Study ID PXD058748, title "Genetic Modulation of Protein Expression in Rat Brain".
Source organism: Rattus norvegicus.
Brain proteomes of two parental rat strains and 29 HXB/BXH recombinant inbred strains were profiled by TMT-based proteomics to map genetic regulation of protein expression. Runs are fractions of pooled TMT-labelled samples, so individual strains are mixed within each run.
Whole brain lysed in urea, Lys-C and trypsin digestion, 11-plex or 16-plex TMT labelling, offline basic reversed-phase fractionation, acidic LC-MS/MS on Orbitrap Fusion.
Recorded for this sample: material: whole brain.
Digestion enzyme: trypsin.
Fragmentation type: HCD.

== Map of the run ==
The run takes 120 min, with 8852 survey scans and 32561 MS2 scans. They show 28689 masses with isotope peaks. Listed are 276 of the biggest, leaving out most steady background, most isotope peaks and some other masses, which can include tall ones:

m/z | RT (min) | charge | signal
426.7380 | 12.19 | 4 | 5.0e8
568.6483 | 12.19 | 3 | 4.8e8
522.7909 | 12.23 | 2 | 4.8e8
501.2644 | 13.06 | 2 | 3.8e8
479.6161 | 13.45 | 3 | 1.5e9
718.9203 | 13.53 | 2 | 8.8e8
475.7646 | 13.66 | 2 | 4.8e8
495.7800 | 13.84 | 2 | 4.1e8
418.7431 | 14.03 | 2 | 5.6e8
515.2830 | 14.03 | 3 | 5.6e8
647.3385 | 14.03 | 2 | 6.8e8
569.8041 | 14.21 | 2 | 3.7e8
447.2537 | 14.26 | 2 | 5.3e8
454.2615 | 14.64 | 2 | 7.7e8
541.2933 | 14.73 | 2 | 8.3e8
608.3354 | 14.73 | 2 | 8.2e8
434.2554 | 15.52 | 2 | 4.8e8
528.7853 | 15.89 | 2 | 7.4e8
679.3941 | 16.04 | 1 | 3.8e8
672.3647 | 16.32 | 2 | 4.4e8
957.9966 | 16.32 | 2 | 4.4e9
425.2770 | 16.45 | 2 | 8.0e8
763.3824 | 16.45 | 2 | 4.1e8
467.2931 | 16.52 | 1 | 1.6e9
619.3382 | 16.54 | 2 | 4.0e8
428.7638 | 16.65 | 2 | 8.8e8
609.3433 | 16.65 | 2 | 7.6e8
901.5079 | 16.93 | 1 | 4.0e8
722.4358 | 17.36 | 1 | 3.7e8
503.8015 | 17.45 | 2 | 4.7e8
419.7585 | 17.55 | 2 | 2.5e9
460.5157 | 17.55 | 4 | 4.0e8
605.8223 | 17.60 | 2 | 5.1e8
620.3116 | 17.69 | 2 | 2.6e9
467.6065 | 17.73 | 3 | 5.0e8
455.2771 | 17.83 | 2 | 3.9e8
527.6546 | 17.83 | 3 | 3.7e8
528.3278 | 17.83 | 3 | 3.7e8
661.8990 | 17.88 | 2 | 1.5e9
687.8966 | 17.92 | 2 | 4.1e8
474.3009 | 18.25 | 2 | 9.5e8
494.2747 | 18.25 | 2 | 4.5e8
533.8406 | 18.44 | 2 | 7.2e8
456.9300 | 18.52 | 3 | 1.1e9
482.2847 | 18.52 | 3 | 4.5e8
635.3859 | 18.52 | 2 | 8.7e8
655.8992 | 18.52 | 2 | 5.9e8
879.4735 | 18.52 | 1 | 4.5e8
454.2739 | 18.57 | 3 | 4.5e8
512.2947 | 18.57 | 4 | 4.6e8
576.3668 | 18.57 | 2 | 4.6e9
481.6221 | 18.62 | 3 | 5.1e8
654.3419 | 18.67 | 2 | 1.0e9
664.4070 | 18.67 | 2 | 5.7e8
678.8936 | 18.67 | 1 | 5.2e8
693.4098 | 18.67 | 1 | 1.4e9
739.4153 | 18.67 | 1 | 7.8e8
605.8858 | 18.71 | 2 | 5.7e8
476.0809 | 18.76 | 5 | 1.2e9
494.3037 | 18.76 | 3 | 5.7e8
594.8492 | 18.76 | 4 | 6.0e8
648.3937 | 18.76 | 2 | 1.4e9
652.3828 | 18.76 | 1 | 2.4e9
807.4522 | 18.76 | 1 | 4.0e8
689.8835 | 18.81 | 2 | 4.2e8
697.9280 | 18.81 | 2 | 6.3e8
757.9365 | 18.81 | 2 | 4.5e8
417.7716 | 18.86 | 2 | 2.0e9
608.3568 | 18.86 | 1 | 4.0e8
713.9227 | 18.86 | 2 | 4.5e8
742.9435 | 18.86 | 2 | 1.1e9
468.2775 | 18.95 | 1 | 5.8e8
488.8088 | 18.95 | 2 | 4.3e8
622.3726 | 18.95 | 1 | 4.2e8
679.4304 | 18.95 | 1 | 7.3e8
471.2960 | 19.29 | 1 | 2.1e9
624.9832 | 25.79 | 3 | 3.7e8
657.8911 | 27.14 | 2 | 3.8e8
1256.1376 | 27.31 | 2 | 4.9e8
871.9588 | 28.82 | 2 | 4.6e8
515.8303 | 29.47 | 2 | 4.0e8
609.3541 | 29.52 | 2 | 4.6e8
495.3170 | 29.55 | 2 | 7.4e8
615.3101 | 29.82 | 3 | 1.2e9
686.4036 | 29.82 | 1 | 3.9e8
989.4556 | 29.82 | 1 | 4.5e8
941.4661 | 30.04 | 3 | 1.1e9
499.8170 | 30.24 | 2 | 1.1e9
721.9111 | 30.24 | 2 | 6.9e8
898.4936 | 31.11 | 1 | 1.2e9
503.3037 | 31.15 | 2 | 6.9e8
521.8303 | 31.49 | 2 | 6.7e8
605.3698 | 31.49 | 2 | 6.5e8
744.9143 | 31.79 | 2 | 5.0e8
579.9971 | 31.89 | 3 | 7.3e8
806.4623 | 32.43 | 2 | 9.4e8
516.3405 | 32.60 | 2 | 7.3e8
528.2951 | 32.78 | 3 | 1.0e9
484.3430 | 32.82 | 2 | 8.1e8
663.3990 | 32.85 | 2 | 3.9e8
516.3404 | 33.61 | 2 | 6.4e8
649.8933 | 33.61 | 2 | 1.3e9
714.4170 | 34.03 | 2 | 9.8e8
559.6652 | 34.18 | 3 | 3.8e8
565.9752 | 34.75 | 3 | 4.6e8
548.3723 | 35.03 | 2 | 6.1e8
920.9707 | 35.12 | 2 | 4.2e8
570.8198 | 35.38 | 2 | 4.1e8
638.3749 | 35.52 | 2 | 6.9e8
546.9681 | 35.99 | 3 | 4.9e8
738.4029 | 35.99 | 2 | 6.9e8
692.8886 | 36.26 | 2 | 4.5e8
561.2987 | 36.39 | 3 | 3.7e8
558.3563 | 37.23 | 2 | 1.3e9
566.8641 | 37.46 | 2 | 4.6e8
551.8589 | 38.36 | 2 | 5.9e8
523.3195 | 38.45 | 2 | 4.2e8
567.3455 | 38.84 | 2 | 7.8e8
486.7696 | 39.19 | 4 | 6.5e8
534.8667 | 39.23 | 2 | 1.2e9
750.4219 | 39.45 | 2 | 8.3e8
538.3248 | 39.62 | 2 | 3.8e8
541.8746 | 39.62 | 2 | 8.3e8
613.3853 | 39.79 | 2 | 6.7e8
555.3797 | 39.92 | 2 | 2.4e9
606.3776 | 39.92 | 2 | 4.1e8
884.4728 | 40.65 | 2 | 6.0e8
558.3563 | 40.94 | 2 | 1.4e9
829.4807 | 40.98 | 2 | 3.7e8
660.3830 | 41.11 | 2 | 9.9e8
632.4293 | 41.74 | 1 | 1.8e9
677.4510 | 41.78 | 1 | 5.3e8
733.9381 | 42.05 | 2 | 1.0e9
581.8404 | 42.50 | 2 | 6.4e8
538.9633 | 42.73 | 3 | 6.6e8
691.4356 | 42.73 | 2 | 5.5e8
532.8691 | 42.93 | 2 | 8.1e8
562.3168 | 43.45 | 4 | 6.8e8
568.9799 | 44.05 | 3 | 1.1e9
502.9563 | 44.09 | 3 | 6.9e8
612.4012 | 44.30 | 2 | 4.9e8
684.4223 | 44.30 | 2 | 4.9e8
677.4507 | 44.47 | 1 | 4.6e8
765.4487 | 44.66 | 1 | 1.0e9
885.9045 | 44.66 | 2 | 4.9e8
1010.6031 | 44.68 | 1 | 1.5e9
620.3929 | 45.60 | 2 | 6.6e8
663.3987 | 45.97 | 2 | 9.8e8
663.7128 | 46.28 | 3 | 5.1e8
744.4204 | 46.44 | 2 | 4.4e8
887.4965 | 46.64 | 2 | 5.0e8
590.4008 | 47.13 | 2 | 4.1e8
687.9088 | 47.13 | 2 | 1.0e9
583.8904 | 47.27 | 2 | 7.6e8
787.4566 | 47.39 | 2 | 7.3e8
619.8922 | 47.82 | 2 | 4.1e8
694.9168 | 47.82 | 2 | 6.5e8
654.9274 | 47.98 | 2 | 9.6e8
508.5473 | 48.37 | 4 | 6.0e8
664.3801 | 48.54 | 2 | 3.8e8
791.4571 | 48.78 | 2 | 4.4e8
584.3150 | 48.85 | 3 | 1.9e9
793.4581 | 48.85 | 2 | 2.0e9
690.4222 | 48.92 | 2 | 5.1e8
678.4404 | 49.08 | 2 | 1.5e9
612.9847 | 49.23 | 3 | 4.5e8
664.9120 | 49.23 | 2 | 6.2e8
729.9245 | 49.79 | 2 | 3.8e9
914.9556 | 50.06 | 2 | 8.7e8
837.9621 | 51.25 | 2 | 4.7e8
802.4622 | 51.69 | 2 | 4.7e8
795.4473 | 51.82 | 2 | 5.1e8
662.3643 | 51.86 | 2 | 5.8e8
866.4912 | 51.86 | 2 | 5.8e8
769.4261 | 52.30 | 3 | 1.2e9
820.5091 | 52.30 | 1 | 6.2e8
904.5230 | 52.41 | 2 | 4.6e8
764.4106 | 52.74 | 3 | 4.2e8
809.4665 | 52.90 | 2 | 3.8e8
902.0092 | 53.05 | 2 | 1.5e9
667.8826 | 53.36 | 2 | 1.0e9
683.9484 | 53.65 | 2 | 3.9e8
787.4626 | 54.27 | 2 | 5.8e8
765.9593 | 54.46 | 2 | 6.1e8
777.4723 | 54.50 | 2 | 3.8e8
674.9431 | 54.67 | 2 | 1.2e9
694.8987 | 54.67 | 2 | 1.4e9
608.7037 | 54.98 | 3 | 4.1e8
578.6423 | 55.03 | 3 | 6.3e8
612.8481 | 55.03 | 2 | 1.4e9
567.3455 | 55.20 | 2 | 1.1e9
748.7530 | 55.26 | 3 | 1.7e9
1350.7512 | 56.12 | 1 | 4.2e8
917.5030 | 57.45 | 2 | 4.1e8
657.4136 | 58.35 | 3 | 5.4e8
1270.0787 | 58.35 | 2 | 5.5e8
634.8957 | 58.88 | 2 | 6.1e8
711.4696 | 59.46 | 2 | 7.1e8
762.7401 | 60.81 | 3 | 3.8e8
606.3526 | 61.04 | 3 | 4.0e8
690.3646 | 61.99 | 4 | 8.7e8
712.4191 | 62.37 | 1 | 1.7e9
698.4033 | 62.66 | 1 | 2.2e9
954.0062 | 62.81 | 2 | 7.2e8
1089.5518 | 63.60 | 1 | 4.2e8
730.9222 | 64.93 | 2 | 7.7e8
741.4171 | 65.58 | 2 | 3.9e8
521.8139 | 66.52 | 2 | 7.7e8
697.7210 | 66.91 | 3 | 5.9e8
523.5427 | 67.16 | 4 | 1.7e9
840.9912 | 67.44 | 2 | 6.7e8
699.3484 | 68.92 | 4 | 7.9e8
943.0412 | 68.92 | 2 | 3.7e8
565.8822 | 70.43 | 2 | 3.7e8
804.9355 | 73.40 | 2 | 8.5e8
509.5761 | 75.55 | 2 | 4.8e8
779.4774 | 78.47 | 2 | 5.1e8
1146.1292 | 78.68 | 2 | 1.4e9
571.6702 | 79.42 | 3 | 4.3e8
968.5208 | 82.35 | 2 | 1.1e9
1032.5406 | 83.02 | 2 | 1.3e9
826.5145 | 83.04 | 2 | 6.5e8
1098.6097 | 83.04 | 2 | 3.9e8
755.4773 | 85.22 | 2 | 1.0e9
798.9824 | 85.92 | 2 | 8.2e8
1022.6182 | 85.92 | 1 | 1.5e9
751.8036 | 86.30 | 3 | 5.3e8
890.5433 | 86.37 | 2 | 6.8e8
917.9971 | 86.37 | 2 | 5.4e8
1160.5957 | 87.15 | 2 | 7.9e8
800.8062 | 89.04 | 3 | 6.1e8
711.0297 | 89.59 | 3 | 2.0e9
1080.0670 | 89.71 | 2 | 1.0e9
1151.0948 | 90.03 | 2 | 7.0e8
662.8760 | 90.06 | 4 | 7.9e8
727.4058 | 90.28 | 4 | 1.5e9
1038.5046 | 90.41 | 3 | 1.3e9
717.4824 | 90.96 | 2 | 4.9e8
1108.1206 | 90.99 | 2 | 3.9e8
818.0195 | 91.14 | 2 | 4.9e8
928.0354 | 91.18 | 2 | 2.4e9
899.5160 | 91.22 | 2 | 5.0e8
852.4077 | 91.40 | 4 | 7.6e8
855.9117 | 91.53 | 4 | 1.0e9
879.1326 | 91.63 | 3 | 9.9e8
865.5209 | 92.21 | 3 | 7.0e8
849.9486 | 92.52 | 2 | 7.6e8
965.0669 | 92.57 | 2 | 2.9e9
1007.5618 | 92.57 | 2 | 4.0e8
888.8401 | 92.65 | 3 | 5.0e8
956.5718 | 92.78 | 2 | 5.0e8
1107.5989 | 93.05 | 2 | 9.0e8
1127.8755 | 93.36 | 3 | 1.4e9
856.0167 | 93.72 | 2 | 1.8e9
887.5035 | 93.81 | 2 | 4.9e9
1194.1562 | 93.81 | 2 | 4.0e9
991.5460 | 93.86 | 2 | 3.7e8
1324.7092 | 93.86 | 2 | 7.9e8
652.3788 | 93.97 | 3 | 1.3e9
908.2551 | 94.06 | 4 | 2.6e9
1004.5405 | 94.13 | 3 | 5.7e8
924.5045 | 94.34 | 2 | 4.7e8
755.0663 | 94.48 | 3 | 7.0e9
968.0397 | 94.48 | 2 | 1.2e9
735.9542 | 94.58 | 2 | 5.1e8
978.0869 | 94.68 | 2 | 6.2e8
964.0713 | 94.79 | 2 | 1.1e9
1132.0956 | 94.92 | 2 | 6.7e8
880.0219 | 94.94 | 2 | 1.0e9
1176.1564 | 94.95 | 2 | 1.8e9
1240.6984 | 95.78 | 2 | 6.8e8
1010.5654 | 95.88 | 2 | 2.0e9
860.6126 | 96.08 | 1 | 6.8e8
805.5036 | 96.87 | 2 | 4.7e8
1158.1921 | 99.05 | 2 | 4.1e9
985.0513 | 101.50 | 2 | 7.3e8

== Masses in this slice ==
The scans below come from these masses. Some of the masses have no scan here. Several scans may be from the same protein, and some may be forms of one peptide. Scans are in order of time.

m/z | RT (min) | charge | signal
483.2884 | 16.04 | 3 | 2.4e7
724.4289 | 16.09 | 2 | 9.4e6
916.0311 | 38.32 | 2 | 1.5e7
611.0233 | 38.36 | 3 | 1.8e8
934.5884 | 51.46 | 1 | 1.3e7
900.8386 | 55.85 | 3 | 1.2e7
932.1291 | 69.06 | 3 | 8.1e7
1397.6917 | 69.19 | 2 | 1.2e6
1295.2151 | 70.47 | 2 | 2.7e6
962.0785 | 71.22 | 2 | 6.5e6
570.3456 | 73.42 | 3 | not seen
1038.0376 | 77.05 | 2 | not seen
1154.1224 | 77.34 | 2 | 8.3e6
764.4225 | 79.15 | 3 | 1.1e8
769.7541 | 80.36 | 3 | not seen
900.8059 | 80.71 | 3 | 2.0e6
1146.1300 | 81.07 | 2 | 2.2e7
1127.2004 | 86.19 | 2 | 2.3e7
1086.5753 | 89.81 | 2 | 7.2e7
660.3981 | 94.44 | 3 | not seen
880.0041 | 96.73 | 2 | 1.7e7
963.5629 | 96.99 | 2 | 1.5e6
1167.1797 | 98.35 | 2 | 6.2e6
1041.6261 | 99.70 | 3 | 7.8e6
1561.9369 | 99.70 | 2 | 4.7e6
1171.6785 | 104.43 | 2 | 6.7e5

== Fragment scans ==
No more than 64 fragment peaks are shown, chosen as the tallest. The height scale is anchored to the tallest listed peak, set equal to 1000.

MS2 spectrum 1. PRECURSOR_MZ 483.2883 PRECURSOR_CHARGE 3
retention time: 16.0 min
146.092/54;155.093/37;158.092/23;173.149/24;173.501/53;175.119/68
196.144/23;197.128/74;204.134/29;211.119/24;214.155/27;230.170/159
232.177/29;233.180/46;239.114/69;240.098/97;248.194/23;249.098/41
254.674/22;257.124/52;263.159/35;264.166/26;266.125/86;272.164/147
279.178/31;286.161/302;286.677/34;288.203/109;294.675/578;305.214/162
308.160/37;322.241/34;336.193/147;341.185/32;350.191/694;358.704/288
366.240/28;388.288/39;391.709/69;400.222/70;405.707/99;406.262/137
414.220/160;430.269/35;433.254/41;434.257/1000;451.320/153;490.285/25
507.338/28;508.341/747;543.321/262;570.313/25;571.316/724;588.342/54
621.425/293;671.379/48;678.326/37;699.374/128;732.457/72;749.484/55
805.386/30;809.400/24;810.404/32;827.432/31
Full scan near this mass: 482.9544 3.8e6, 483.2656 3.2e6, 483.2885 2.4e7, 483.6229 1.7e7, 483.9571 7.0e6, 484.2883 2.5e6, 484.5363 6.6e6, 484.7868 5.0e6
Top hit: (tmtpro)-EHQQLGK(tmtpro) (confident, 99%)
Protein: Citramalyl-CoA lyase, mitochondrial (Clybl, Q5I0K3)
Assignments:
254.674  y2++
257.124  internal QQ
266.125  internal HQ
286.161  b2++
305.214  whole tag
341.185  b3-H2O++
350.191  b3++
405.707  b4-NH3++
406.262  a1
414.220  b4++
434.257  b1
451.320  y1
508.341  y2
543.321  a2
571.316  b2
621.425  y3
671.379  a3
699.374  b3
732.457  y4-NH3
749.484  y4
810.404  b4-NH3
827.432  b4

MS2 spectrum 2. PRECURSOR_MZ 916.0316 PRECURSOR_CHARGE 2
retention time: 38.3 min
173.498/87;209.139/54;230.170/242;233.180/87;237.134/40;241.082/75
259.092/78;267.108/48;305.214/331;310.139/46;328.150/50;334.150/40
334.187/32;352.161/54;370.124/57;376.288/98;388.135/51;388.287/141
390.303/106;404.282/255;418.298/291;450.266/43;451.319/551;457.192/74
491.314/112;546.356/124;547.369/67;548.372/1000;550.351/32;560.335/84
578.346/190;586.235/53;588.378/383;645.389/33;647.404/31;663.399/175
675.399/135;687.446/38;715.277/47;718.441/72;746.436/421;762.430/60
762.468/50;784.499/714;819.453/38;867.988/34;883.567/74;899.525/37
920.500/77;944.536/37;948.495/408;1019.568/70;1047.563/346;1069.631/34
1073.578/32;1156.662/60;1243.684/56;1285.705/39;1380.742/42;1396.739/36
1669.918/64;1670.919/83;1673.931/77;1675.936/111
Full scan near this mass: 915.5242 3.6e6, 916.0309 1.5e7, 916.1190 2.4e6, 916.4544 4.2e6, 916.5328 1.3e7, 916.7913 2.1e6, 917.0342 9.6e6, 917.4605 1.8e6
Top hit: (tmtpro)-LQESGEVPVHK(tmtpro) (confident, 99%)
Protein: Protein lin-7 homolog A (Lin7a, Q9Z250)
Assignments:
209.139  internal VH-CO
237.134  internal VH
305.214  whole tag
334.187  internal PVH
390.303  a1
418.298  b1
451.319  y1
546.356  b2
588.378  y2
647.404  a3
675.399  b3
687.446  y3
762.430  b4
784.499  y4
819.453  b5
883.567  y5
920.500  a6
948.495  b6
1019.568  a7
1047.563  b7
1069.631  y7
1156.662  y8
1243.684  b9
1285.705  y9
1380.742  b10
1396.739  y10-NH3
Probable second peptide in the scan: (tmtpro)-VSSPAPTEEEEEEEHVDPK(tmtpro), charge 3, m/z 916.12; its peaks: b2 491.314, y2 548.372, b3 578.346, y3 663.399, b5 746.436, y4 762.468, y5 899.525, b7 944.536, b8 1073.578

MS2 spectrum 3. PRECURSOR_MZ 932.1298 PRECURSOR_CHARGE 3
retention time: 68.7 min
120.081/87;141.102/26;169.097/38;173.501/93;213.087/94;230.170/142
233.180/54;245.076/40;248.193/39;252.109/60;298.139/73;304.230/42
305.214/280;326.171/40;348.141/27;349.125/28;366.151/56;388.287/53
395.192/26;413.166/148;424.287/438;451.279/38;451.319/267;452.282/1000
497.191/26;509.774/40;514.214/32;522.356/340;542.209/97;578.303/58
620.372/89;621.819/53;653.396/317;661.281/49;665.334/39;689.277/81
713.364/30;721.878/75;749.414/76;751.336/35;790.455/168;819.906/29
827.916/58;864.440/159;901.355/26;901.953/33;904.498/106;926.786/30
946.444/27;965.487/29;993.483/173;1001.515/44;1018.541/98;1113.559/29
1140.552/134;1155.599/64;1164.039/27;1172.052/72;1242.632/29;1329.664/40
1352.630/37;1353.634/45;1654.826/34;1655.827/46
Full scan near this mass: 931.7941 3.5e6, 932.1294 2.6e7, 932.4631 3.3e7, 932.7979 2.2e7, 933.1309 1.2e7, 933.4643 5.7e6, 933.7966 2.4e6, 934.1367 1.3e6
Top hit: (tmtpro)-FPAEDEFPDLSSHNNHMAK(tmtpro) (confident, 99%)
Protein: Creatine kinase B-type (Ckb, P07335)
Assignments:
120.081  F immonium
141.102  internal PA-CO
169.097  internal PA
213.087  internal PD
245.076  internal ED
252.109  internal HN
298.139  internal PAE
305.214  whole tag
326.171  internal PDL
366.151  internal HNN
413.166  internal PAED
424.287  a1
451.319  y1
452.282  b1
497.191  internal NNHM
509.774  y6++
522.356  y2
542.209  internal PAEDE
578.303  y7++
620.372  b3
621.819  y8++
653.396  y3
665.334  y9++
689.277  internal PAEDEF
713.364  y10-NH3++
721.878  y10++
749.414  b4
790.455  y4
827.916  y12++
864.440  b5
904.498  y5
965.487  a6
993.483  b6
1001.515  y6-NH3
1018.541  y6
1140.552  b7
1155.599  y7
1172.052  y18++
1242.632  y8
1329.664  y9
1352.630  b9
1353.634  b9 M+1
1654.826  y12
1655.827  y12 M+1

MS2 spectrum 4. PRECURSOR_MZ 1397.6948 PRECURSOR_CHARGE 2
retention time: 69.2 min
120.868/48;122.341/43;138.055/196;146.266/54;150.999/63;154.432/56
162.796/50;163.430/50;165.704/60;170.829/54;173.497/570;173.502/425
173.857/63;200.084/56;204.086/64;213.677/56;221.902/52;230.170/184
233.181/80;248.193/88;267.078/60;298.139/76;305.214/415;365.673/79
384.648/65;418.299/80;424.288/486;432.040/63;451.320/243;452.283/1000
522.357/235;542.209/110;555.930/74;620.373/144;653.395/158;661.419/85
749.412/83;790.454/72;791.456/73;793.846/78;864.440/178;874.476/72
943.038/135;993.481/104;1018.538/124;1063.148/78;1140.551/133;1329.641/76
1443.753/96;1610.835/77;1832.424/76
Same neutral mass as scan 3, at another charge and at about the same time. Shared peaks include scan 3's b5, b6, b7, y1, y2, y3, y4 and y6.
Top hit: (tmtpro)-FPAEDEFPDLSSHNNHMAK(tmtpro) (confident, 99%)
Protein: Creatine kinase B-type (Ckb, P07335)
Assignments:
298.139  internal PAE
305.214  whole tag
424.288  a1
451.320  y1
452.283  b1
522.357  y2
542.209  internal PAEDE
620.373  b3
653.395  y3
749.412  b4
790.454  y4
791.456  y4 M+1
864.440  b5
993.481  b6
1018.538  y6
1140.551  b7

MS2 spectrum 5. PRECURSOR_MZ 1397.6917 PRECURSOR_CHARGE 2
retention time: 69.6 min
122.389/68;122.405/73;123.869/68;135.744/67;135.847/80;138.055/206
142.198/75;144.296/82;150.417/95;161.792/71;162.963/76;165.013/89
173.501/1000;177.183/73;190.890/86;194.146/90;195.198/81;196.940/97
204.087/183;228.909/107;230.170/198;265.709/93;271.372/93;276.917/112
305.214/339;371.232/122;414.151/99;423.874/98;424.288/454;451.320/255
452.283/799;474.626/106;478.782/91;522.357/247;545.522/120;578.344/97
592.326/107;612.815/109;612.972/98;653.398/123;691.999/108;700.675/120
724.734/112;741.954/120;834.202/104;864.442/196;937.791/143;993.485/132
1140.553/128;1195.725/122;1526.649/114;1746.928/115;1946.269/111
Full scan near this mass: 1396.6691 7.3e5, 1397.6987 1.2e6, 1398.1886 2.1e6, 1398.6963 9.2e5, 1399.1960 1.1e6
Same neutral mass as scan 3, at another charge. The peaks in common include that scan's b1, b5, b6, b7, y1, y2 and y3.
Top hit: (tmtpro)-FPAEDEFPDLSSHNNHMAK(tmtpro) (probable, 90%)
Protein: Creatine kinase B-type (Ckb, P07335)
Assignments:
305.214  whole tag
424.288  a1
451.320  y1
452.283  b1
522.357  y2
653.398  y3
864.442  b5
993.485  b6
1140.553  b7

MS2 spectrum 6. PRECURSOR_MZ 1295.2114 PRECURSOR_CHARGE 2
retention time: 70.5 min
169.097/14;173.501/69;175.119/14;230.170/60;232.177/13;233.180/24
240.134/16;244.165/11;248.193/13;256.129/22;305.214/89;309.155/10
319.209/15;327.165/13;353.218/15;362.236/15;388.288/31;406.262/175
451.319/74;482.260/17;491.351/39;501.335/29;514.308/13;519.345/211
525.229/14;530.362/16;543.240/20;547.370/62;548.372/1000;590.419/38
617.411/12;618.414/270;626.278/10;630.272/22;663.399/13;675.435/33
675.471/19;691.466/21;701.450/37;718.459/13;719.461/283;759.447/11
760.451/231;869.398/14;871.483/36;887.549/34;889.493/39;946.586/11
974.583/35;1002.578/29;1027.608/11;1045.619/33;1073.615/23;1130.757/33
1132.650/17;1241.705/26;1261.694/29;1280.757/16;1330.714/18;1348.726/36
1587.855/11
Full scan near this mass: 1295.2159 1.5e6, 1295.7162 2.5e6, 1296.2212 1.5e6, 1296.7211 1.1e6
Top hit: (tmtpro)-TLVTPASASESPAALEPDPK(tmtpro) (confident, 99%)
Protein: Receptor expression-enhancing protein 6 (Reep6, Q5XI60)
Assignments:
169.097  internal PA
240.134  internal PAA
256.129  internal PAS
305.214  whole tag
327.165  internal PASA
353.218  internal PAAL
406.262  b1
451.319  y1
482.260  internal PAALE
491.351  a2
501.335  b2-H2O
519.345  b2
530.362  y2-H2O
543.240  internal PASASE
548.372  y2
590.419  a3
618.414  b3
663.399  y3
691.466  a4
701.450  b4-H2O
719.461  b4
760.451  y4
871.483  y5-H2O
887.549  b6
889.493  y5
946.586  a7
974.583  b7
1002.578  y6
1027.608  b8-H2O
1045.619  b8
1073.615  y7
1132.650  b9
1241.705  y9
1261.694  b10
1330.714  b11-H2O
1348.726  b11
1587.855  b14

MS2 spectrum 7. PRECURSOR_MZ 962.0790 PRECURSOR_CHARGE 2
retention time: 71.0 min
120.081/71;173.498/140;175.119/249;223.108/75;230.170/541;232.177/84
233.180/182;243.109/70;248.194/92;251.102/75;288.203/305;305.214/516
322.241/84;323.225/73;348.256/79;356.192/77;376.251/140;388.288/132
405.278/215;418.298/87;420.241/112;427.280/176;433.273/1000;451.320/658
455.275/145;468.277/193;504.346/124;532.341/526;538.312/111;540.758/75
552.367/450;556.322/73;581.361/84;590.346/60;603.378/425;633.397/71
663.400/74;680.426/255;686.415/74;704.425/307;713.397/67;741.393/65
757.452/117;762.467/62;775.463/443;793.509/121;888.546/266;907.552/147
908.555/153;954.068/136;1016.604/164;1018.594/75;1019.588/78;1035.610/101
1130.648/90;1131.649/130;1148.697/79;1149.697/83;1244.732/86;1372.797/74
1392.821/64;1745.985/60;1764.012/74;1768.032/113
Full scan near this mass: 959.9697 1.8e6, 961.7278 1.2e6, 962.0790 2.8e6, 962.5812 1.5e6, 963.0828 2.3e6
Top hit: (tmtpro)-QVATALQNLQTK(tmtpro) (confident, 99%)
Protein: Vinculin (Vcl, P85972)
Assignments:
243.109  internal QN
305.214  whole tag
356.192  internal LQN
405.278  a1
433.273  b1
451.320  y1
504.346  a2
532.341  b2
552.367  y2
603.378  b3
663.400  y3-NH3
680.426  y3
686.415  b4-H2O
704.425  b4
757.452  b5-H2O
775.463  b5
793.509  y4
888.546  b6
907.552  y5
908.555  y5 M+1
1016.604  b7
1035.610  y6
1130.648  b8
1148.697  y7
1149.697  y7 M+1

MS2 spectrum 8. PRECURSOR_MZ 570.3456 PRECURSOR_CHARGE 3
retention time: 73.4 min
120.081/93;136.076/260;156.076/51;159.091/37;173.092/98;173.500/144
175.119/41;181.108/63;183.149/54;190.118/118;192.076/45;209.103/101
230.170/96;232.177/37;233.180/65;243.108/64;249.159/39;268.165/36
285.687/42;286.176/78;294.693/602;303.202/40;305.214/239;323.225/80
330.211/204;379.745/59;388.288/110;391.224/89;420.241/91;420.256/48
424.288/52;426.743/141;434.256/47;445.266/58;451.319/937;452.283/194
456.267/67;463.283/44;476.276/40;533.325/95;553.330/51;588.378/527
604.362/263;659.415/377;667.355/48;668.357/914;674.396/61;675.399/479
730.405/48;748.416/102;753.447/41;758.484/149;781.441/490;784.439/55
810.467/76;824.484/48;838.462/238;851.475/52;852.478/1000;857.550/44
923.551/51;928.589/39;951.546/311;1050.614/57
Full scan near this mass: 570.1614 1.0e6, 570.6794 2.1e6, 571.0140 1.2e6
Top hit: (tmtpro)-FTDLAVVAHK(tmtpro) (confident, 99%)
Protein: Inward rectifier potassium channel 13 (Kcnj13, O70617)
Assignments:
120.081  F immonium
181.108  internal AH-CO
209.103  internal AH
286.176  y2-NH3++
294.693  y2++
305.214  whole tag
330.211  y3++
379.745  y4++
424.288  a1
451.319  y1
452.283  b1
553.330  b2
588.378  y2
659.415  y3
668.357  b3
753.447  a4
758.484  y4
781.441  b4
824.484  a5
852.478  b5
857.550  y5
923.551  a6
928.589  y6
951.546  b6
1050.614  b7

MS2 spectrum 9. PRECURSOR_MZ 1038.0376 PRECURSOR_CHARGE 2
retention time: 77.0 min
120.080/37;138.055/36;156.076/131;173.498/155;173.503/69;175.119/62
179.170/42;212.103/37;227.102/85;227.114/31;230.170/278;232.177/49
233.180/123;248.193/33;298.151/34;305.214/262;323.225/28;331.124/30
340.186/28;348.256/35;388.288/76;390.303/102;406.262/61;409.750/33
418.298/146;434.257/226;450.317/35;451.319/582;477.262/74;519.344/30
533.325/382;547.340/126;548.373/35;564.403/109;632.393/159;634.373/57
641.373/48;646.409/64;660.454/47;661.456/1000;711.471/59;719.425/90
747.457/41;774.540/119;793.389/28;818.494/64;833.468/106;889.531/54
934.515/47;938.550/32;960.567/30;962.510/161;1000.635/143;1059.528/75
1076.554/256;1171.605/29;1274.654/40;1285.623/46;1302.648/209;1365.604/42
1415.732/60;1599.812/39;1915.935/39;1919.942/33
Top hit: (tmtpro)-ELVEDEDDDFLK(tmtpro) (likely, 70%)
Protein: Rrn3 protein (Rrn3, B2GV13), if the peptide is right
Assignments:
120.080  F immonium
305.214  whole tag
406.262  a1
434.257  b1
451.319  y1
519.344  a2
547.340  b2
564.403  y2
646.409  b3
711.471  y3

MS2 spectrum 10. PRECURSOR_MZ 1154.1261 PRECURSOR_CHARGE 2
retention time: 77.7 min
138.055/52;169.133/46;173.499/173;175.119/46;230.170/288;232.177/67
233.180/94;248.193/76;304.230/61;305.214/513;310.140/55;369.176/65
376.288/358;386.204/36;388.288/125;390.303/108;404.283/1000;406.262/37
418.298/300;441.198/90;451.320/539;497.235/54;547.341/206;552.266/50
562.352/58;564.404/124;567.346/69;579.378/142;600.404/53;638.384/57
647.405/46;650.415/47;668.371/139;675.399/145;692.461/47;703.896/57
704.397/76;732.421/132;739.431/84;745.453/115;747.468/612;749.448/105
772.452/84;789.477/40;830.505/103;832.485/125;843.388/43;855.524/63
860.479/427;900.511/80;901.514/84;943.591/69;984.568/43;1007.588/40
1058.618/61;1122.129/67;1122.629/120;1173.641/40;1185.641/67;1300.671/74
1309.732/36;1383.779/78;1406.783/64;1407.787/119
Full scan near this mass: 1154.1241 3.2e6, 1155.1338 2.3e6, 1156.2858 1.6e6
Top hit: (tmtpro)-LEQGQPIDDLM(ox)PAQK(tmtpro) (confident, 99%)
Protein: Creatine kinase B-type (Ckb, P07335)
Assignments:
305.214  whole tag
390.303  a1
418.298  b1
441.198  internal PIDD
451.320  y1
547.341  b2
562.352  y2-NH3
579.378  y2
647.405  a3
650.415  y3
675.399  b3
732.421  b4
747.468  y4
830.505  y5-CH4SO
832.485  a5
860.479  b5
943.591  y6-CH4SO
1007.588  y6
1058.618  y7-CH4SO
1122.129  precursor-CH4SO++
1122.629  precursor-CH4SO++ M+1
1173.641  y8-CH4SO
1185.641  b8
1300.671  b9
1383.779  y10-CH4SO
Probable second peptide in the scan: (tmtpro)-VPVGDQPPDIEYQIK(tmtpro), charge 2, m/z 1153.64; its peaks: y2 564.404, b3 600.404, y3 692.461, b5 772.452, y4 855.524, b6 900.511, y5 984.568, y8 1309.732, y9 1406.783

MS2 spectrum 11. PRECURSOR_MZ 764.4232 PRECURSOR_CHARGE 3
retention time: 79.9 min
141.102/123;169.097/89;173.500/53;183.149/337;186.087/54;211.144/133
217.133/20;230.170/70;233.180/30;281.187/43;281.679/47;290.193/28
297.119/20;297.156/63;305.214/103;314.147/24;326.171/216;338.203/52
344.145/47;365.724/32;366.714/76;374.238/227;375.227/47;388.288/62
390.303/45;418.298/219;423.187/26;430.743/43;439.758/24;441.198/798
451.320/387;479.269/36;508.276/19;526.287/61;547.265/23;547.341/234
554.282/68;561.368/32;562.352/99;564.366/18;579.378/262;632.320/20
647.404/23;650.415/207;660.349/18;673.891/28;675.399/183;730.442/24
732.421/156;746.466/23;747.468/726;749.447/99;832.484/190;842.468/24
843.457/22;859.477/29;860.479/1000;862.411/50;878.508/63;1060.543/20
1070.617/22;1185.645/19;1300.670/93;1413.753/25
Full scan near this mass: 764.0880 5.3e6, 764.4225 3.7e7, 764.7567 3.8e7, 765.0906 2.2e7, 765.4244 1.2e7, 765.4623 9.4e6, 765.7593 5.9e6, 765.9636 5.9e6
Compared with scan 10, the neutral mass is about 15.99 Da lighter. The peaks in common include scan 10's b4, b5, b8, b9, y1, y2, y3 and y4.
Top hit: (tmtpro)-LEQGQPIDDLMPAQK(tmtpro) (confident, 99%)
Protein: Creatine kinase B-type (Ckb, P07335)
Assignments:
141.102  internal PA-CO
169.097  internal PA
183.149  internal PI-CO
186.087  internal QG
211.144  internal PI
281.679  y2-NH3++
290.193  y2++
297.156  internal PAQ
305.214  whole tag
314.147  internal QGQ
326.171  internal PID
344.145  internal IDD
365.724  y4-NH3++
374.238  y4++
390.303  a1
418.298  b1
439.758  y5++
441.198  internal PIDD
451.320  y1
547.341  b2
554.282  internal PIDDL
561.368  y2-H2O
562.352  y2-NH3
579.378  y2
647.404  a3
650.415  y3
675.399  b3
730.442  y4-NH3
732.421  b4
747.468  y4
832.484  a5
842.468  b5-H2O
843.457  b5-NH3
860.479  b5
878.508  y5
1070.617  b7
1185.645  b8
1300.670  b9
1413.753  b10

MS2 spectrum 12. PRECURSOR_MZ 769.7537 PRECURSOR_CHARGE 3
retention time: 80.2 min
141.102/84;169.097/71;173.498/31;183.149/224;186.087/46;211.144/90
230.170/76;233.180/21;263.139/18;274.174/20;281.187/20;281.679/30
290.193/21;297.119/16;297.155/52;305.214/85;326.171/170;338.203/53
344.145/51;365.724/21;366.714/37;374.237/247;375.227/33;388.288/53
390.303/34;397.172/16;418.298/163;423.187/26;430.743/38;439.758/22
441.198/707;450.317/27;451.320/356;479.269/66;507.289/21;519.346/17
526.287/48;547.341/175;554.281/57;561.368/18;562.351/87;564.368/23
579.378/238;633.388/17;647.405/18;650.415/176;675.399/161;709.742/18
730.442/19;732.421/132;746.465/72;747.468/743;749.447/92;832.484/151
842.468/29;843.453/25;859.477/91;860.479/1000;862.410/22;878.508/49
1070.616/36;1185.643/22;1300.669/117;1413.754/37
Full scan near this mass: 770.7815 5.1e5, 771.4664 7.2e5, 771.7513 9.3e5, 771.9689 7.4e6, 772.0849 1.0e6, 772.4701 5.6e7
Same neutral mass as scan 10, in a different charge state, but 3 min later. The peaks in common include scan 10's b4, b5, b8, b9, y1, y2, y3 and y4.
Top hit: (tmtpro)-LEQGQPIDDLM(ox)PAQK(tmtpro) (confident, 99%)
Protein: Creatine kinase B-type (Ckb, P07335)
Assignments:
141.102  internal PA-CO
169.097  internal PA
183.149  internal PI-CO
186.087  internal QG
211.144  internal PI
281.679  y2-NH3++
290.193  y2++
297.155  internal PAQ
305.214  whole tag
326.171  internal PID
344.145  internal IDD
365.724  y4-NH3++
374.237  y4++
390.303  a1
418.298  b1
441.198  internal PIDD
451.320  y1
519.346  a2
547.341  b2
554.281  internal PIDDL
561.368  y2-H2O
562.351  y2-NH3
579.378  y2
633.388  y3-NH3
647.405  a3
650.415  y3
675.399  b3
730.442  y4-NH3
732.421  b4
747.468  y4
832.484  a5
842.468  b5-H2O
843.453  b5-NH3
860.479  b5
1070.616  b7
1185.643  b8
1300.669  b9
1413.754  b10

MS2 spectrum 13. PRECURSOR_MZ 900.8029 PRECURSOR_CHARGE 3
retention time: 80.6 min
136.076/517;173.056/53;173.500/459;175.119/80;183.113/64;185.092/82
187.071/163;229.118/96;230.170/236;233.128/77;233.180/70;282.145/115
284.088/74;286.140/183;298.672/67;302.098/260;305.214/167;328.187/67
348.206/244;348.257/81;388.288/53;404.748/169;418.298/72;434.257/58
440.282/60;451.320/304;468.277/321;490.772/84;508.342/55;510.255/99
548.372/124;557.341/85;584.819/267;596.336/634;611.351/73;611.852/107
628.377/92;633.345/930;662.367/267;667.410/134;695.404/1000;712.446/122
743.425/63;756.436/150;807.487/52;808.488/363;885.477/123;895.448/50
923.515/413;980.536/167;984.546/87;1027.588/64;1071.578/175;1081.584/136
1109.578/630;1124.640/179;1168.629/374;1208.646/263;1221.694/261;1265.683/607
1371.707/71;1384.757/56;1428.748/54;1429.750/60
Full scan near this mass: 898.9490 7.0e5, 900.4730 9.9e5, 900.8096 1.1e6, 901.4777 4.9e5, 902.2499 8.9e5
Top hit: (tmtpro)-YQVLDGEVYPPSVEQASVLM(ox)R (confident, 99%)
Protein: Prostaglandin G/H synthase 1 (Ptgs1, Q63921)
Assignments:
136.076  Y immonium
175.119  y1
282.145  internal PPS
284.088  internal DGE-H2O
286.140  internal LDG
302.098  internal DGE
305.214  whole tag
328.187  internal VLD
440.282  a1
468.277  b1
510.255  internal PPSVE
557.341  y5-CH4SO
596.336  b2
628.377  y6-CH4SO
667.410  a3
695.404  b3
756.436  y7-CH4SO
808.488  b4
885.477  y8-CH4SO
923.515  b5
980.536  b6
984.546  y9-CH4SO
1071.578  y10-CH4SO
1081.584  a7
1109.578  b7
1168.629  y11-CH4SO
1208.646  b8
1265.683  y12-CH4SO
1371.707  b9
1428.748  y13-CH4SO
1429.750  y13-CH4SO M+1

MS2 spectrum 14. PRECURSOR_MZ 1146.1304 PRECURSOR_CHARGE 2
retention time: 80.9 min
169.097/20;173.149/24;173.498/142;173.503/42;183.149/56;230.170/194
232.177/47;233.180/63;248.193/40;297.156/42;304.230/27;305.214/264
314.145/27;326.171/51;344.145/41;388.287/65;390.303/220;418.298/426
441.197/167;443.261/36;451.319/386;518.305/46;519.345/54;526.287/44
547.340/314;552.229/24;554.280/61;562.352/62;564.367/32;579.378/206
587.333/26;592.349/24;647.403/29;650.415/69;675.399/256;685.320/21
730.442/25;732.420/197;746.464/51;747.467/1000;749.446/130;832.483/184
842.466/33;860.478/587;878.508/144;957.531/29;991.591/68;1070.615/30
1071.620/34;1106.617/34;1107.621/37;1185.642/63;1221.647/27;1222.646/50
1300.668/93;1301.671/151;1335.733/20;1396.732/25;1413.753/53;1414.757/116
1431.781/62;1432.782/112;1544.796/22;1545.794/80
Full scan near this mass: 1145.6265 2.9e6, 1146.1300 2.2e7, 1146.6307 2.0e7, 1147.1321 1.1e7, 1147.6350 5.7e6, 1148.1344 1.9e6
The same neutral mass as scan 11, at another charge. The peaks in common include that scan's b8, b9, b10, y1, y2, y3, y4 and y5.
Top hit: (tmtpro)-LEQGQPIDDLMPAQK(tmtpro) (confident, 99%)
Protein: Creatine kinase B-type (Ckb, P07335)
Assignments:
169.097  internal PA
297.156  internal PAQ
305.214  whole tag
314.145  internal QGQ
326.171  internal PID
344.145  internal IDD
390.303  a1
418.298  b1
441.197  internal PIDD
451.319  y1
519.345  a2
547.340  b2
554.280  internal PIDDL
562.352  y2-NH3
579.378  y2
647.403  a3
650.415  y3
675.399  b3
685.320  internal PIDDLM
730.442  y4-NH3
732.420  b4
747.467  y4
832.483  a5
842.466  b5-H2O
860.478  b5
878.508  y5
957.531  b6
991.591  y6
1070.615  b7
1071.620  b7 M+1
1106.617  y7
1107.621  y7 M+1
1185.642  b8
1221.647  y8
1300.668  b9
1396.732  b10-NH3
1413.753  b10
1414.757  y10-NH3
1431.781  y10
1544.796  b11

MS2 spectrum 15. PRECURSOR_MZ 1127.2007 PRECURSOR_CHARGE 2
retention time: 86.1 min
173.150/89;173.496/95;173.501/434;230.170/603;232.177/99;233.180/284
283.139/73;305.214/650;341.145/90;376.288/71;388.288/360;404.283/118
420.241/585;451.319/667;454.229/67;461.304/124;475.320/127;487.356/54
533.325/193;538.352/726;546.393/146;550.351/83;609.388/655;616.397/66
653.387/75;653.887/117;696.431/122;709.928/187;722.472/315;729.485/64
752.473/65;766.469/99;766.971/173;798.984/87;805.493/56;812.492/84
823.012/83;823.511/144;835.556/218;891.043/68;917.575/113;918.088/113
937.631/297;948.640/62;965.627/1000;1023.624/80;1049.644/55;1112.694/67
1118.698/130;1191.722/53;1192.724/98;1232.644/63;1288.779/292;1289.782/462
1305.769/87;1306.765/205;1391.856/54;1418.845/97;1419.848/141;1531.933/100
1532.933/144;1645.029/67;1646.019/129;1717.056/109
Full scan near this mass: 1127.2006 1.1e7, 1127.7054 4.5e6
Top hit: (tmtpro)-DLK(tmtpro)PENLLLASK(tmtpro) (confident, 99%)
Protein: Calcium/calmodulin-dependent protein kinase type II subunit beta (Camk2b, P08413) (or a close relative)
Assignments:
305.214  whole tag
341.145  internal PEN
420.241  b1
451.319  y1
454.229  internal PENL
533.325  b2
538.352  y2
546.393  internal LK(tmtpro)
609.388  y3
653.387  b6++
653.887  b6++ M+1
709.928  b7++
722.472  y4
766.469  b8++
766.971  b8++ M+1
823.012  b9++
823.511  b9++ M+1
835.556  y5
937.631  a3
948.640  y6
965.627  b3
1118.698  precursor-NH3++
1191.722  b5
1288.779  y9
1289.782  y9 M+1
1305.769  b6
1418.845  b7
1419.848  b7 M+1
1531.933  b8
1532.933  b8 M+1
1645.029  b9
1646.019  b9 M+1

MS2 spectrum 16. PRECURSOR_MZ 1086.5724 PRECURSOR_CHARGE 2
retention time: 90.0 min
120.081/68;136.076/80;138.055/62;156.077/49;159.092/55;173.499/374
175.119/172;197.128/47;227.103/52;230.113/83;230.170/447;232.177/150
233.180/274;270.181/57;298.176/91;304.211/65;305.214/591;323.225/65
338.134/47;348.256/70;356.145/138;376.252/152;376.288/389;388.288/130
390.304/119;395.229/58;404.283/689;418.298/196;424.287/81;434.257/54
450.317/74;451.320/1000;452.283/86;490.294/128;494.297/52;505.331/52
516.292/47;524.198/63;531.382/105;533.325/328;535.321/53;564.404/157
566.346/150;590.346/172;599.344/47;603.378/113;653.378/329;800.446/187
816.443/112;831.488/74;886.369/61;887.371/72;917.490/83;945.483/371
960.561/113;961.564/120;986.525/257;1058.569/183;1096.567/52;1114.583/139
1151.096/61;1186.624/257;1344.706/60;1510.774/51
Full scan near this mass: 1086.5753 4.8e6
Top hit: (tmtpro)-VEGPEEIQWFSDK(tmtpro) (confident, 99%)
Protein: Citramalyl-CoA lyase, mitochondrial (Clybl, Q5I0K3)
Assignments:
120.081  F immonium
159.092  W immonium
227.103  internal PE
305.214  whole tag
338.134  internal PEE-H2O
356.145  internal PEE
376.288  a1
404.283  b1
451.320  y1
505.331  a2
533.325  b2
566.346  y2
590.346  b3
653.378  y3
800.446  y4
816.443  b5
917.490  a6
945.483  b6
986.525  y5
1058.569  b7
1096.567  y6-H2O
1114.583  y6
1186.624  b8

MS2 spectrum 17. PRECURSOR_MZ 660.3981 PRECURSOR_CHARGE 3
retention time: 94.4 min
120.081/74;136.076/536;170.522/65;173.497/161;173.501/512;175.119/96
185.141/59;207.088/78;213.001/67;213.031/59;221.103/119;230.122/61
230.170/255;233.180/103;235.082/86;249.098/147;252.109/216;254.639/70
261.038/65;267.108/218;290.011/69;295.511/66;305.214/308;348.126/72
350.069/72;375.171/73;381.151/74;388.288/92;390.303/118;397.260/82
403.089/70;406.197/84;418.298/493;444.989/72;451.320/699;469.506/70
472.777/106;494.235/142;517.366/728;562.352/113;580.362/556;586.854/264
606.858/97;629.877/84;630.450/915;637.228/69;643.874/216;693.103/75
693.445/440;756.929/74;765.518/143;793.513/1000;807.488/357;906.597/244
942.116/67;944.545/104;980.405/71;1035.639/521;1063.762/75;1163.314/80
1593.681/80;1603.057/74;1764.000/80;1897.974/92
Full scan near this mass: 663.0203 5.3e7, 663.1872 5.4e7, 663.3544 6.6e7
Top hit: (tmtpro)-LVIYLEHNLEK(tmtpro) (confident, 99%)
Protein: Prosaposin (Psap, P10960)
Assignments:
136.076  Y immonium
249.098  internal EH-H2O
252.109  internal HN
267.108  internal EH
305.214  whole tag
381.151  internal EHN
390.303  a1
406.197  internal YLE
418.298  b1
451.320  y1
472.777  y5++
494.235  internal LEHN
517.366  b2
562.352  y2-H2O
580.362  y2
586.854  b7++
630.450  b3
643.874  b8++
693.445  y3
765.518  a4
793.513  b4
807.488  y4
906.597  b5
944.545  y5
1035.639  b6

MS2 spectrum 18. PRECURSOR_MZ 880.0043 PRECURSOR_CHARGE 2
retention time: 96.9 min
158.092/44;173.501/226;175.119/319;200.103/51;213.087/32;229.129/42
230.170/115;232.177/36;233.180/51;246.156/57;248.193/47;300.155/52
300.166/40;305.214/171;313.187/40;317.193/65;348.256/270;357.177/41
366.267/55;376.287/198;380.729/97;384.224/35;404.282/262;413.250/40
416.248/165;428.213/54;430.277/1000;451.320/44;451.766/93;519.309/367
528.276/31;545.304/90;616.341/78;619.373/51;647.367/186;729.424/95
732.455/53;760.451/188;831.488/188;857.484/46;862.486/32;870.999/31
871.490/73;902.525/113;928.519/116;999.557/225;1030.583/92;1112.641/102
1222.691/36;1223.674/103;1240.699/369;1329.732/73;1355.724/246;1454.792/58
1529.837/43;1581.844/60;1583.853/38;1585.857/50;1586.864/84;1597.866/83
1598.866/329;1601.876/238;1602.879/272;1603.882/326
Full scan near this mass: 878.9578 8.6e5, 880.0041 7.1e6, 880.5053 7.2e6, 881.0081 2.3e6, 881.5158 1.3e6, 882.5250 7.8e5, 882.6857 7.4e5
Top hit: (tmtpro)-VDQLAAQLADLAAR (confident, 99%)
Protein: Vinculin (Vcl, P85972)
Assignments:
158.092  y1-NH3
175.119  y1
200.103  internal AQ
229.129  y2-NH3
246.156  y2
300.155  internal LAD
300.166  y3-NH3
305.214  whole tag
313.187  internal QLA
317.193  y3
357.177  internal DQL
376.287  a1
384.224  internal QLAA
404.282  b1
413.250  y4-NH3
428.213  internal DQLA
430.277  y4
519.309  b2
528.276  y5-NH3
545.304  y5
616.341  y6
619.373  a3
647.367  b3
729.424  y7
732.455  a4
760.451  b4
831.488  b5
857.484  y8
870.999  precursor-H2O++
871.490  precursor-NH3++
902.525  b6
928.519  y9
999.557  y10
1030.583  b7
1112.641  y11
1222.691  y12-H2O
1223.674  y12-NH3
1240.699  y12
1329.732  b10
1355.724  y13

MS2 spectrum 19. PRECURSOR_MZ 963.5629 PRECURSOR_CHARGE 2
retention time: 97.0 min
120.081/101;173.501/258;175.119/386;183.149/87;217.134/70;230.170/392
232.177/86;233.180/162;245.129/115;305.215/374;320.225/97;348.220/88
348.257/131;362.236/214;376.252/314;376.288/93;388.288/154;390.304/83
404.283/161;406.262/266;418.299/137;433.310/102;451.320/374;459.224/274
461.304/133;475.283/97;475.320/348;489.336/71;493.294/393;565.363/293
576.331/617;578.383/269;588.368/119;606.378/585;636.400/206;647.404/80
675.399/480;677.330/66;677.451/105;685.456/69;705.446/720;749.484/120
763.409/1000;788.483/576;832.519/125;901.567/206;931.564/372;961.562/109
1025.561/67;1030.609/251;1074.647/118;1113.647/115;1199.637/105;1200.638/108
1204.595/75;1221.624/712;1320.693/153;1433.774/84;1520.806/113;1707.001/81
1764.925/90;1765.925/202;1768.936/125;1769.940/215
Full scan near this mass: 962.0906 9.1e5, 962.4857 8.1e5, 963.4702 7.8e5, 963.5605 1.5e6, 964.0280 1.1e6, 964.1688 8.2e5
Top hit: (tmtpro)-GVDVIIEM(ox)LANK(tmtpro) (confident, 99%)
Protein: Quinone oxidoreductase (Cryz, Q6AYT0)
Assignments:
305.215  whole tag
362.236  b1
433.310  a2
451.320  y1
461.304  b2
565.363  y2
576.331  b3
636.400  y3
647.404  a4
675.399  b4
749.484  y4
788.483  b5
832.519  y5-CH4SO
901.567  b6
931.564  precursor-CH4SO++
961.562  y6-CH4SO
1025.561  y6
1030.609  b7
1074.647  y7-CH4SO
1113.647  b8-CH4SO

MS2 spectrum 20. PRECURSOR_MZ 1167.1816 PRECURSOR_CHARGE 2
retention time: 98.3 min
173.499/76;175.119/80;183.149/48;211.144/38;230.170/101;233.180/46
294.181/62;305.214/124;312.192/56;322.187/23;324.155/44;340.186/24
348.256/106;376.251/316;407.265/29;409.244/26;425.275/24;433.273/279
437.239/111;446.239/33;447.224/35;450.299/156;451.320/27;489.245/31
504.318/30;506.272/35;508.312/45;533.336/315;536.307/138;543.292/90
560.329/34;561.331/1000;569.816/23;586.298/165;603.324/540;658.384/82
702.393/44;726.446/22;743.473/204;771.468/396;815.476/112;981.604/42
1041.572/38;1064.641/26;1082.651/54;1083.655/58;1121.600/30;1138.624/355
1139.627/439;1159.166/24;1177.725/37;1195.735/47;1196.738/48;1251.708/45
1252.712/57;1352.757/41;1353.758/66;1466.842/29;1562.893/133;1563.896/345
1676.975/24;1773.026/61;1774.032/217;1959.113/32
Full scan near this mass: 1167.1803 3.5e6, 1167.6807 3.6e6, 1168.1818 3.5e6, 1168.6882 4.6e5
Top hit: (tmtpro)-AGQPLPLTLPPELVPPSFR (confident, 99%)
Protein: Intersectin 2 (Itsn2, A0A8I6A8K6)
Assignments:
175.119  y1
183.149  internal PL-CO
211.144  internal PL
294.181  internal VPP
305.214  whole tag
312.192  internal PLT
322.187  y2
324.155  internal PPE
340.186  internal PEL
348.256  a1
376.251  b1
407.265  internal LVPP
409.244  internal TLPP
425.275  internal LPLT
433.273  b2
437.239  internal LPPE
489.245  y4-NH3
506.272  y4
533.336  a3
536.307  internal PPELV
561.331  b3
569.816  y10++
586.298  y5-NH3
603.324  y5
658.384  b4
702.393  y6
743.473  a5
771.468  b5
815.476  y7
981.604  b7
1041.572  y9
1064.641  b8-H2O
1082.651  b8
1083.655  b8 M+1
1121.600  y10-NH3
1138.624  y10
1139.627  y10 M+1
1177.725  b9-H2O
1195.735  b9
1196.738  b9 M+1
1251.708  y11
1252.712  y11 M+1
1352.757  y12
1353.758  y12 M+1
1562.893  y14
1773.026  y16

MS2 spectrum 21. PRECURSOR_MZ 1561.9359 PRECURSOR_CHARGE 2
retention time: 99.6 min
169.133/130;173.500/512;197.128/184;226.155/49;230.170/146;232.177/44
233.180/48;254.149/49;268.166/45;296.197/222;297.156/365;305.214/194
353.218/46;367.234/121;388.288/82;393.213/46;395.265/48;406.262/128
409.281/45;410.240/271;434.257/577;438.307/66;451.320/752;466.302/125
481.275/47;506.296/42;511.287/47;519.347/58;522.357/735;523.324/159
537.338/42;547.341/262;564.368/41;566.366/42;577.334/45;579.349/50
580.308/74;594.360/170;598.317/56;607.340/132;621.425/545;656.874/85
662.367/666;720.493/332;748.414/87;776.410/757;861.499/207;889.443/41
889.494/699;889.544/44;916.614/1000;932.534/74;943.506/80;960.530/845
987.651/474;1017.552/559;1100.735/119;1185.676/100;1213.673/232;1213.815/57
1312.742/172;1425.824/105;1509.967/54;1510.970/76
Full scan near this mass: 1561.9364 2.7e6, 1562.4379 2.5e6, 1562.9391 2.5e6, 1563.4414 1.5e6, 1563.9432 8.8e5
Top hit: (tmtpro)-EIDNLAGPVVLSTPAQLIAPVVVAK(tmtpro) (confident, 99%)
Protein: Neurobeachin (Nbea, A0A8I6AP41)
Assignments:
169.133  internal PV-CO
197.128  internal PV
254.149  internal GPV
268.166  internal APV
296.197  internal PVV
297.156  internal PAQ
305.214  whole tag
353.218  internal GPVV
367.234  internal APVV
395.265  internal LIAP
406.262  a1
409.281  internal PVVL
410.240  internal PAQL
434.257  b1
451.320  y1
466.302  internal PVVVA
519.347  a2
522.357  y2
523.324  internal PAQLI
547.341  b2
594.360  internal PAQLIA
621.425  y3
662.367  b3
720.493  y4
748.414  a4
776.410  b4
861.499  a5
889.494  b5
916.614  y6
932.534  a6
943.506  b6-NH3
960.530  b6
987.651  y7
1017.552  b7
1100.735  y8
1185.676  a9
1213.673  b9
1213.815  y9
1312.742  b10
1425.824  b11
1509.967  y12
1510.970  y12 M+1

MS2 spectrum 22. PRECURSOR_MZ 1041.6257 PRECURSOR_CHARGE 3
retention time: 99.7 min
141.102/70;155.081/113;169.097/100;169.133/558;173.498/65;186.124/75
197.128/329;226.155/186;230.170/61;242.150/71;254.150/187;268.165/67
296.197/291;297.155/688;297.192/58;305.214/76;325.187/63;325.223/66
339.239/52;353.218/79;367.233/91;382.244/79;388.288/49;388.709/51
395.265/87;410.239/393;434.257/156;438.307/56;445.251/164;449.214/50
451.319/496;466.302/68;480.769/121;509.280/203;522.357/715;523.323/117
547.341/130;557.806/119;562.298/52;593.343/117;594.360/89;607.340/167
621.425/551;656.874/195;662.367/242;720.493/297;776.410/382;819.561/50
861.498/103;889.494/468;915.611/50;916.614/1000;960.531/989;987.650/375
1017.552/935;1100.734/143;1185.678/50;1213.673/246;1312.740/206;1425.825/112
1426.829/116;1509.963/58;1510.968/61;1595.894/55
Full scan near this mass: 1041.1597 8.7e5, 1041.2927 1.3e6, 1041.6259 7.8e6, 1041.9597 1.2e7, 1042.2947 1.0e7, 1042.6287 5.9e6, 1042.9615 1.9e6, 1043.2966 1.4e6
The same neutral mass as scan 21, at another charge and at about the same time. The peaks in common include scan 21's y1, y2, y3, y4, y6, y7, y8 and y12.
Top hit: (tmtpro)-EIDNLAGPVVLSTPAQLIAPVVVAK(tmtpro) (confident, 99%)
Protein: Neurobeachin (Nbea, A0A8I6AP41)
Assignments:
141.102  internal PA-CO
155.081  internal GP
169.097  internal PA
169.133  internal PV-CO
197.128  internal PV
242.150  internal QL
254.150  internal GPV
268.165  internal APV
296.197  internal PVV
297.155  internal PAQ
305.214  whole tag
325.187  internal AGPV
353.218  internal GPVV
367.233  internal APVV
395.265  internal LIAP
410.239  internal PAQL
434.257  b1
451.319  y1
466.302  internal PVVVA
522.357  y2
523.323  internal PAQLI
547.341  b2
594.360  internal PAQLIA
621.425  y3
662.367  b3
720.493  y4
776.410  b4
819.561  y5
861.498  a5
889.494  b5
916.614  y6
960.531  b6
987.650  y7
1017.552  b7
1100.734  y8
1185.678  a9
1213.673  b9
1312.740  b10
1425.825  b11
1426.829  b11 M+1
1509.963  y12
1510.968  y12 M+1
1595.894  b13-H2O

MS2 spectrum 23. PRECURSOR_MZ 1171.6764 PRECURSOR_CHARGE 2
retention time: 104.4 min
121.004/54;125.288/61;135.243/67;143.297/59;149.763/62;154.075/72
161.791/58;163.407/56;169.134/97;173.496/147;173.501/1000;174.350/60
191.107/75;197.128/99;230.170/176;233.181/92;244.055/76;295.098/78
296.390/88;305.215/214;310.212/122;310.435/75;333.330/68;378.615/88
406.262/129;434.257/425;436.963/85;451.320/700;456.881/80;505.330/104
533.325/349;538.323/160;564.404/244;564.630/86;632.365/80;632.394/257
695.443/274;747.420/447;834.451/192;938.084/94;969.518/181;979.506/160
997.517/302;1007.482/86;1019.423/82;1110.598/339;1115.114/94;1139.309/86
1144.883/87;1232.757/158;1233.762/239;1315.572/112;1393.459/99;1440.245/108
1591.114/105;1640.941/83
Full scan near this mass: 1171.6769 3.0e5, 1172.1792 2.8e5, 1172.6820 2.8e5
Top hit: (tmtpro)-EVVDSYLPVILDMIK(tmtpro) (confident, 99%)
Protein: Prosaposin (Psap, P10960)
Assignments:
169.134  internal PV-CO
197.128  internal PV
305.215  whole tag
310.212  internal LPV
406.262  a1
434.257  b1
451.320  y1
505.330  a2
533.325  b2
538.323  internal PVILD
564.404  y2
632.394  b3
695.443  y3
747.420  b4
834.451  b5
969.518  a6
979.506  b6-H2O
997.517  b6
1110.598  b7
1232.757  y8
1233.762  y8 M+1

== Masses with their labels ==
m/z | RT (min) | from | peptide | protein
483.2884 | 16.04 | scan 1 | (tmtpro)-EHQQLGK(tmtpro) | Clybl
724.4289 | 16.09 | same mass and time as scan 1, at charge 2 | (tmtpro)-EHQQLGK(tmtpro) | Clybl
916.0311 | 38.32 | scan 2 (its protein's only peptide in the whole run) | (tmtpro)-LQESGEVPVHK(tmtpro) | Lin7a (rests on one peptide)
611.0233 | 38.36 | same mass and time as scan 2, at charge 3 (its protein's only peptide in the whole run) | (tmtpro)-LQESGEVPVHK(tmtpro) | Lin7a (rests on one peptide)
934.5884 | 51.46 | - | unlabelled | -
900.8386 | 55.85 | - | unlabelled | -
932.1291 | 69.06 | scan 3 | (tmtpro)-FPAEDEFPDLSSHNNHMAK(tmtpro) | Ckb
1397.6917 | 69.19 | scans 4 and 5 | (tmtpro)-FPAEDEFPDLSSHNNHMAK(tmtpro) | Ckb
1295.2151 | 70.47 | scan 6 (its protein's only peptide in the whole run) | (tmtpro)-TLVTPASASESPAALEPDPK(tmtpro) | Reep6 (rests on one peptide)
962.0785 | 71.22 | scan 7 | (tmtpro)-QVATALQNLQTK(tmtpro) | Vcl
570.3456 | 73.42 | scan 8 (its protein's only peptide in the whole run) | (tmtpro)-FTDLAVVAHK(tmtpro) | Kcnj13 (rests on one peptide)
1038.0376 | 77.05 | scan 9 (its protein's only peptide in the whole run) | (tmtpro)-ELVEDEDDDFLK(tmtpro) (uncertain) | Rrn3, if the peptide is right (rests on one peptide)
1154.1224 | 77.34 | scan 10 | (tmtpro)-LEQGQPIDDLM(ox)PAQK(tmtpro) | Ckb
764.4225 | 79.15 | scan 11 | (tmtpro)-LEQGQPIDDLMPAQK(tmtpro) | Ckb
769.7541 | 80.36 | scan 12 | (tmtpro)-LEQGQPIDDLM(ox)PAQK(tmtpro) | Ckb
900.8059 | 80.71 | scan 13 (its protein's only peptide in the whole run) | (tmtpro)-YQVLDGEVYPPSVEQASVLM(ox)R | Ptgs1 (rests on one peptide)
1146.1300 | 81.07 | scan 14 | (tmtpro)-LEQGQPIDDLMPAQK(tmtpro) | Ckb
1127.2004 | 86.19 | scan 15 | (tmtpro)-DLK(tmtpro)PENLLLASK(tmtpro) | Camk2b (or a close relative)
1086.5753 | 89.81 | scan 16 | (tmtpro)-VEGPEEIQWFSDK(tmtpro) | Clybl
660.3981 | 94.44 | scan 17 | (tmtpro)-LVIYLEHNLEK(tmtpro) | Psap
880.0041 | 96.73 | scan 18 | (tmtpro)-VDQLAAQLADLAAR | Vcl
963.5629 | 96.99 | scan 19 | (tmtpro)-GVDVIIEM(ox)LANK(tmtpro) | Cryz
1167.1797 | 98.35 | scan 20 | (tmtpro)-AGQPLPLTLPPELVPPSFR | Itsn2
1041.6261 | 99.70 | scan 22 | (tmtpro)-EIDNLAGPVVLSTPAQLIAPVVVAK(tmtpro) | Nbea
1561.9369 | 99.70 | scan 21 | (tmtpro)-EIDNLAGPVVLSTPAQLIAPVVVAK(tmtpro) | Nbea
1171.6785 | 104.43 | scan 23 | (tmtpro)-EVVDSYLPVILDMIK(tmtpro) | Psap

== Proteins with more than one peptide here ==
- Scans 1 and 16: 2 peptides of Citramalyl-CoA lyase, mitochondrial (Clybl, Q5I0K3). These scans cover residues 136-148 and 301-307 of its 338 residues.
- Scans 3, 4, 5, 10, 11, 12 and 14: 2 peptides of Creatine kinase B-type (Ckb, P07335). These scans cover residues 14-32 and 367-381 of its 381 residues.
- Scans 7 and 18: 2 peptides of Vinculin (Vcl, P85972). These scans cover residues 465-476 and 548-561 of its 1066 residues.
- Scans 17 and 23: 2 peptides of Prosaposin (Psap, P10960). These scans cover residues 108-122 and 445-455 of its 554 residues.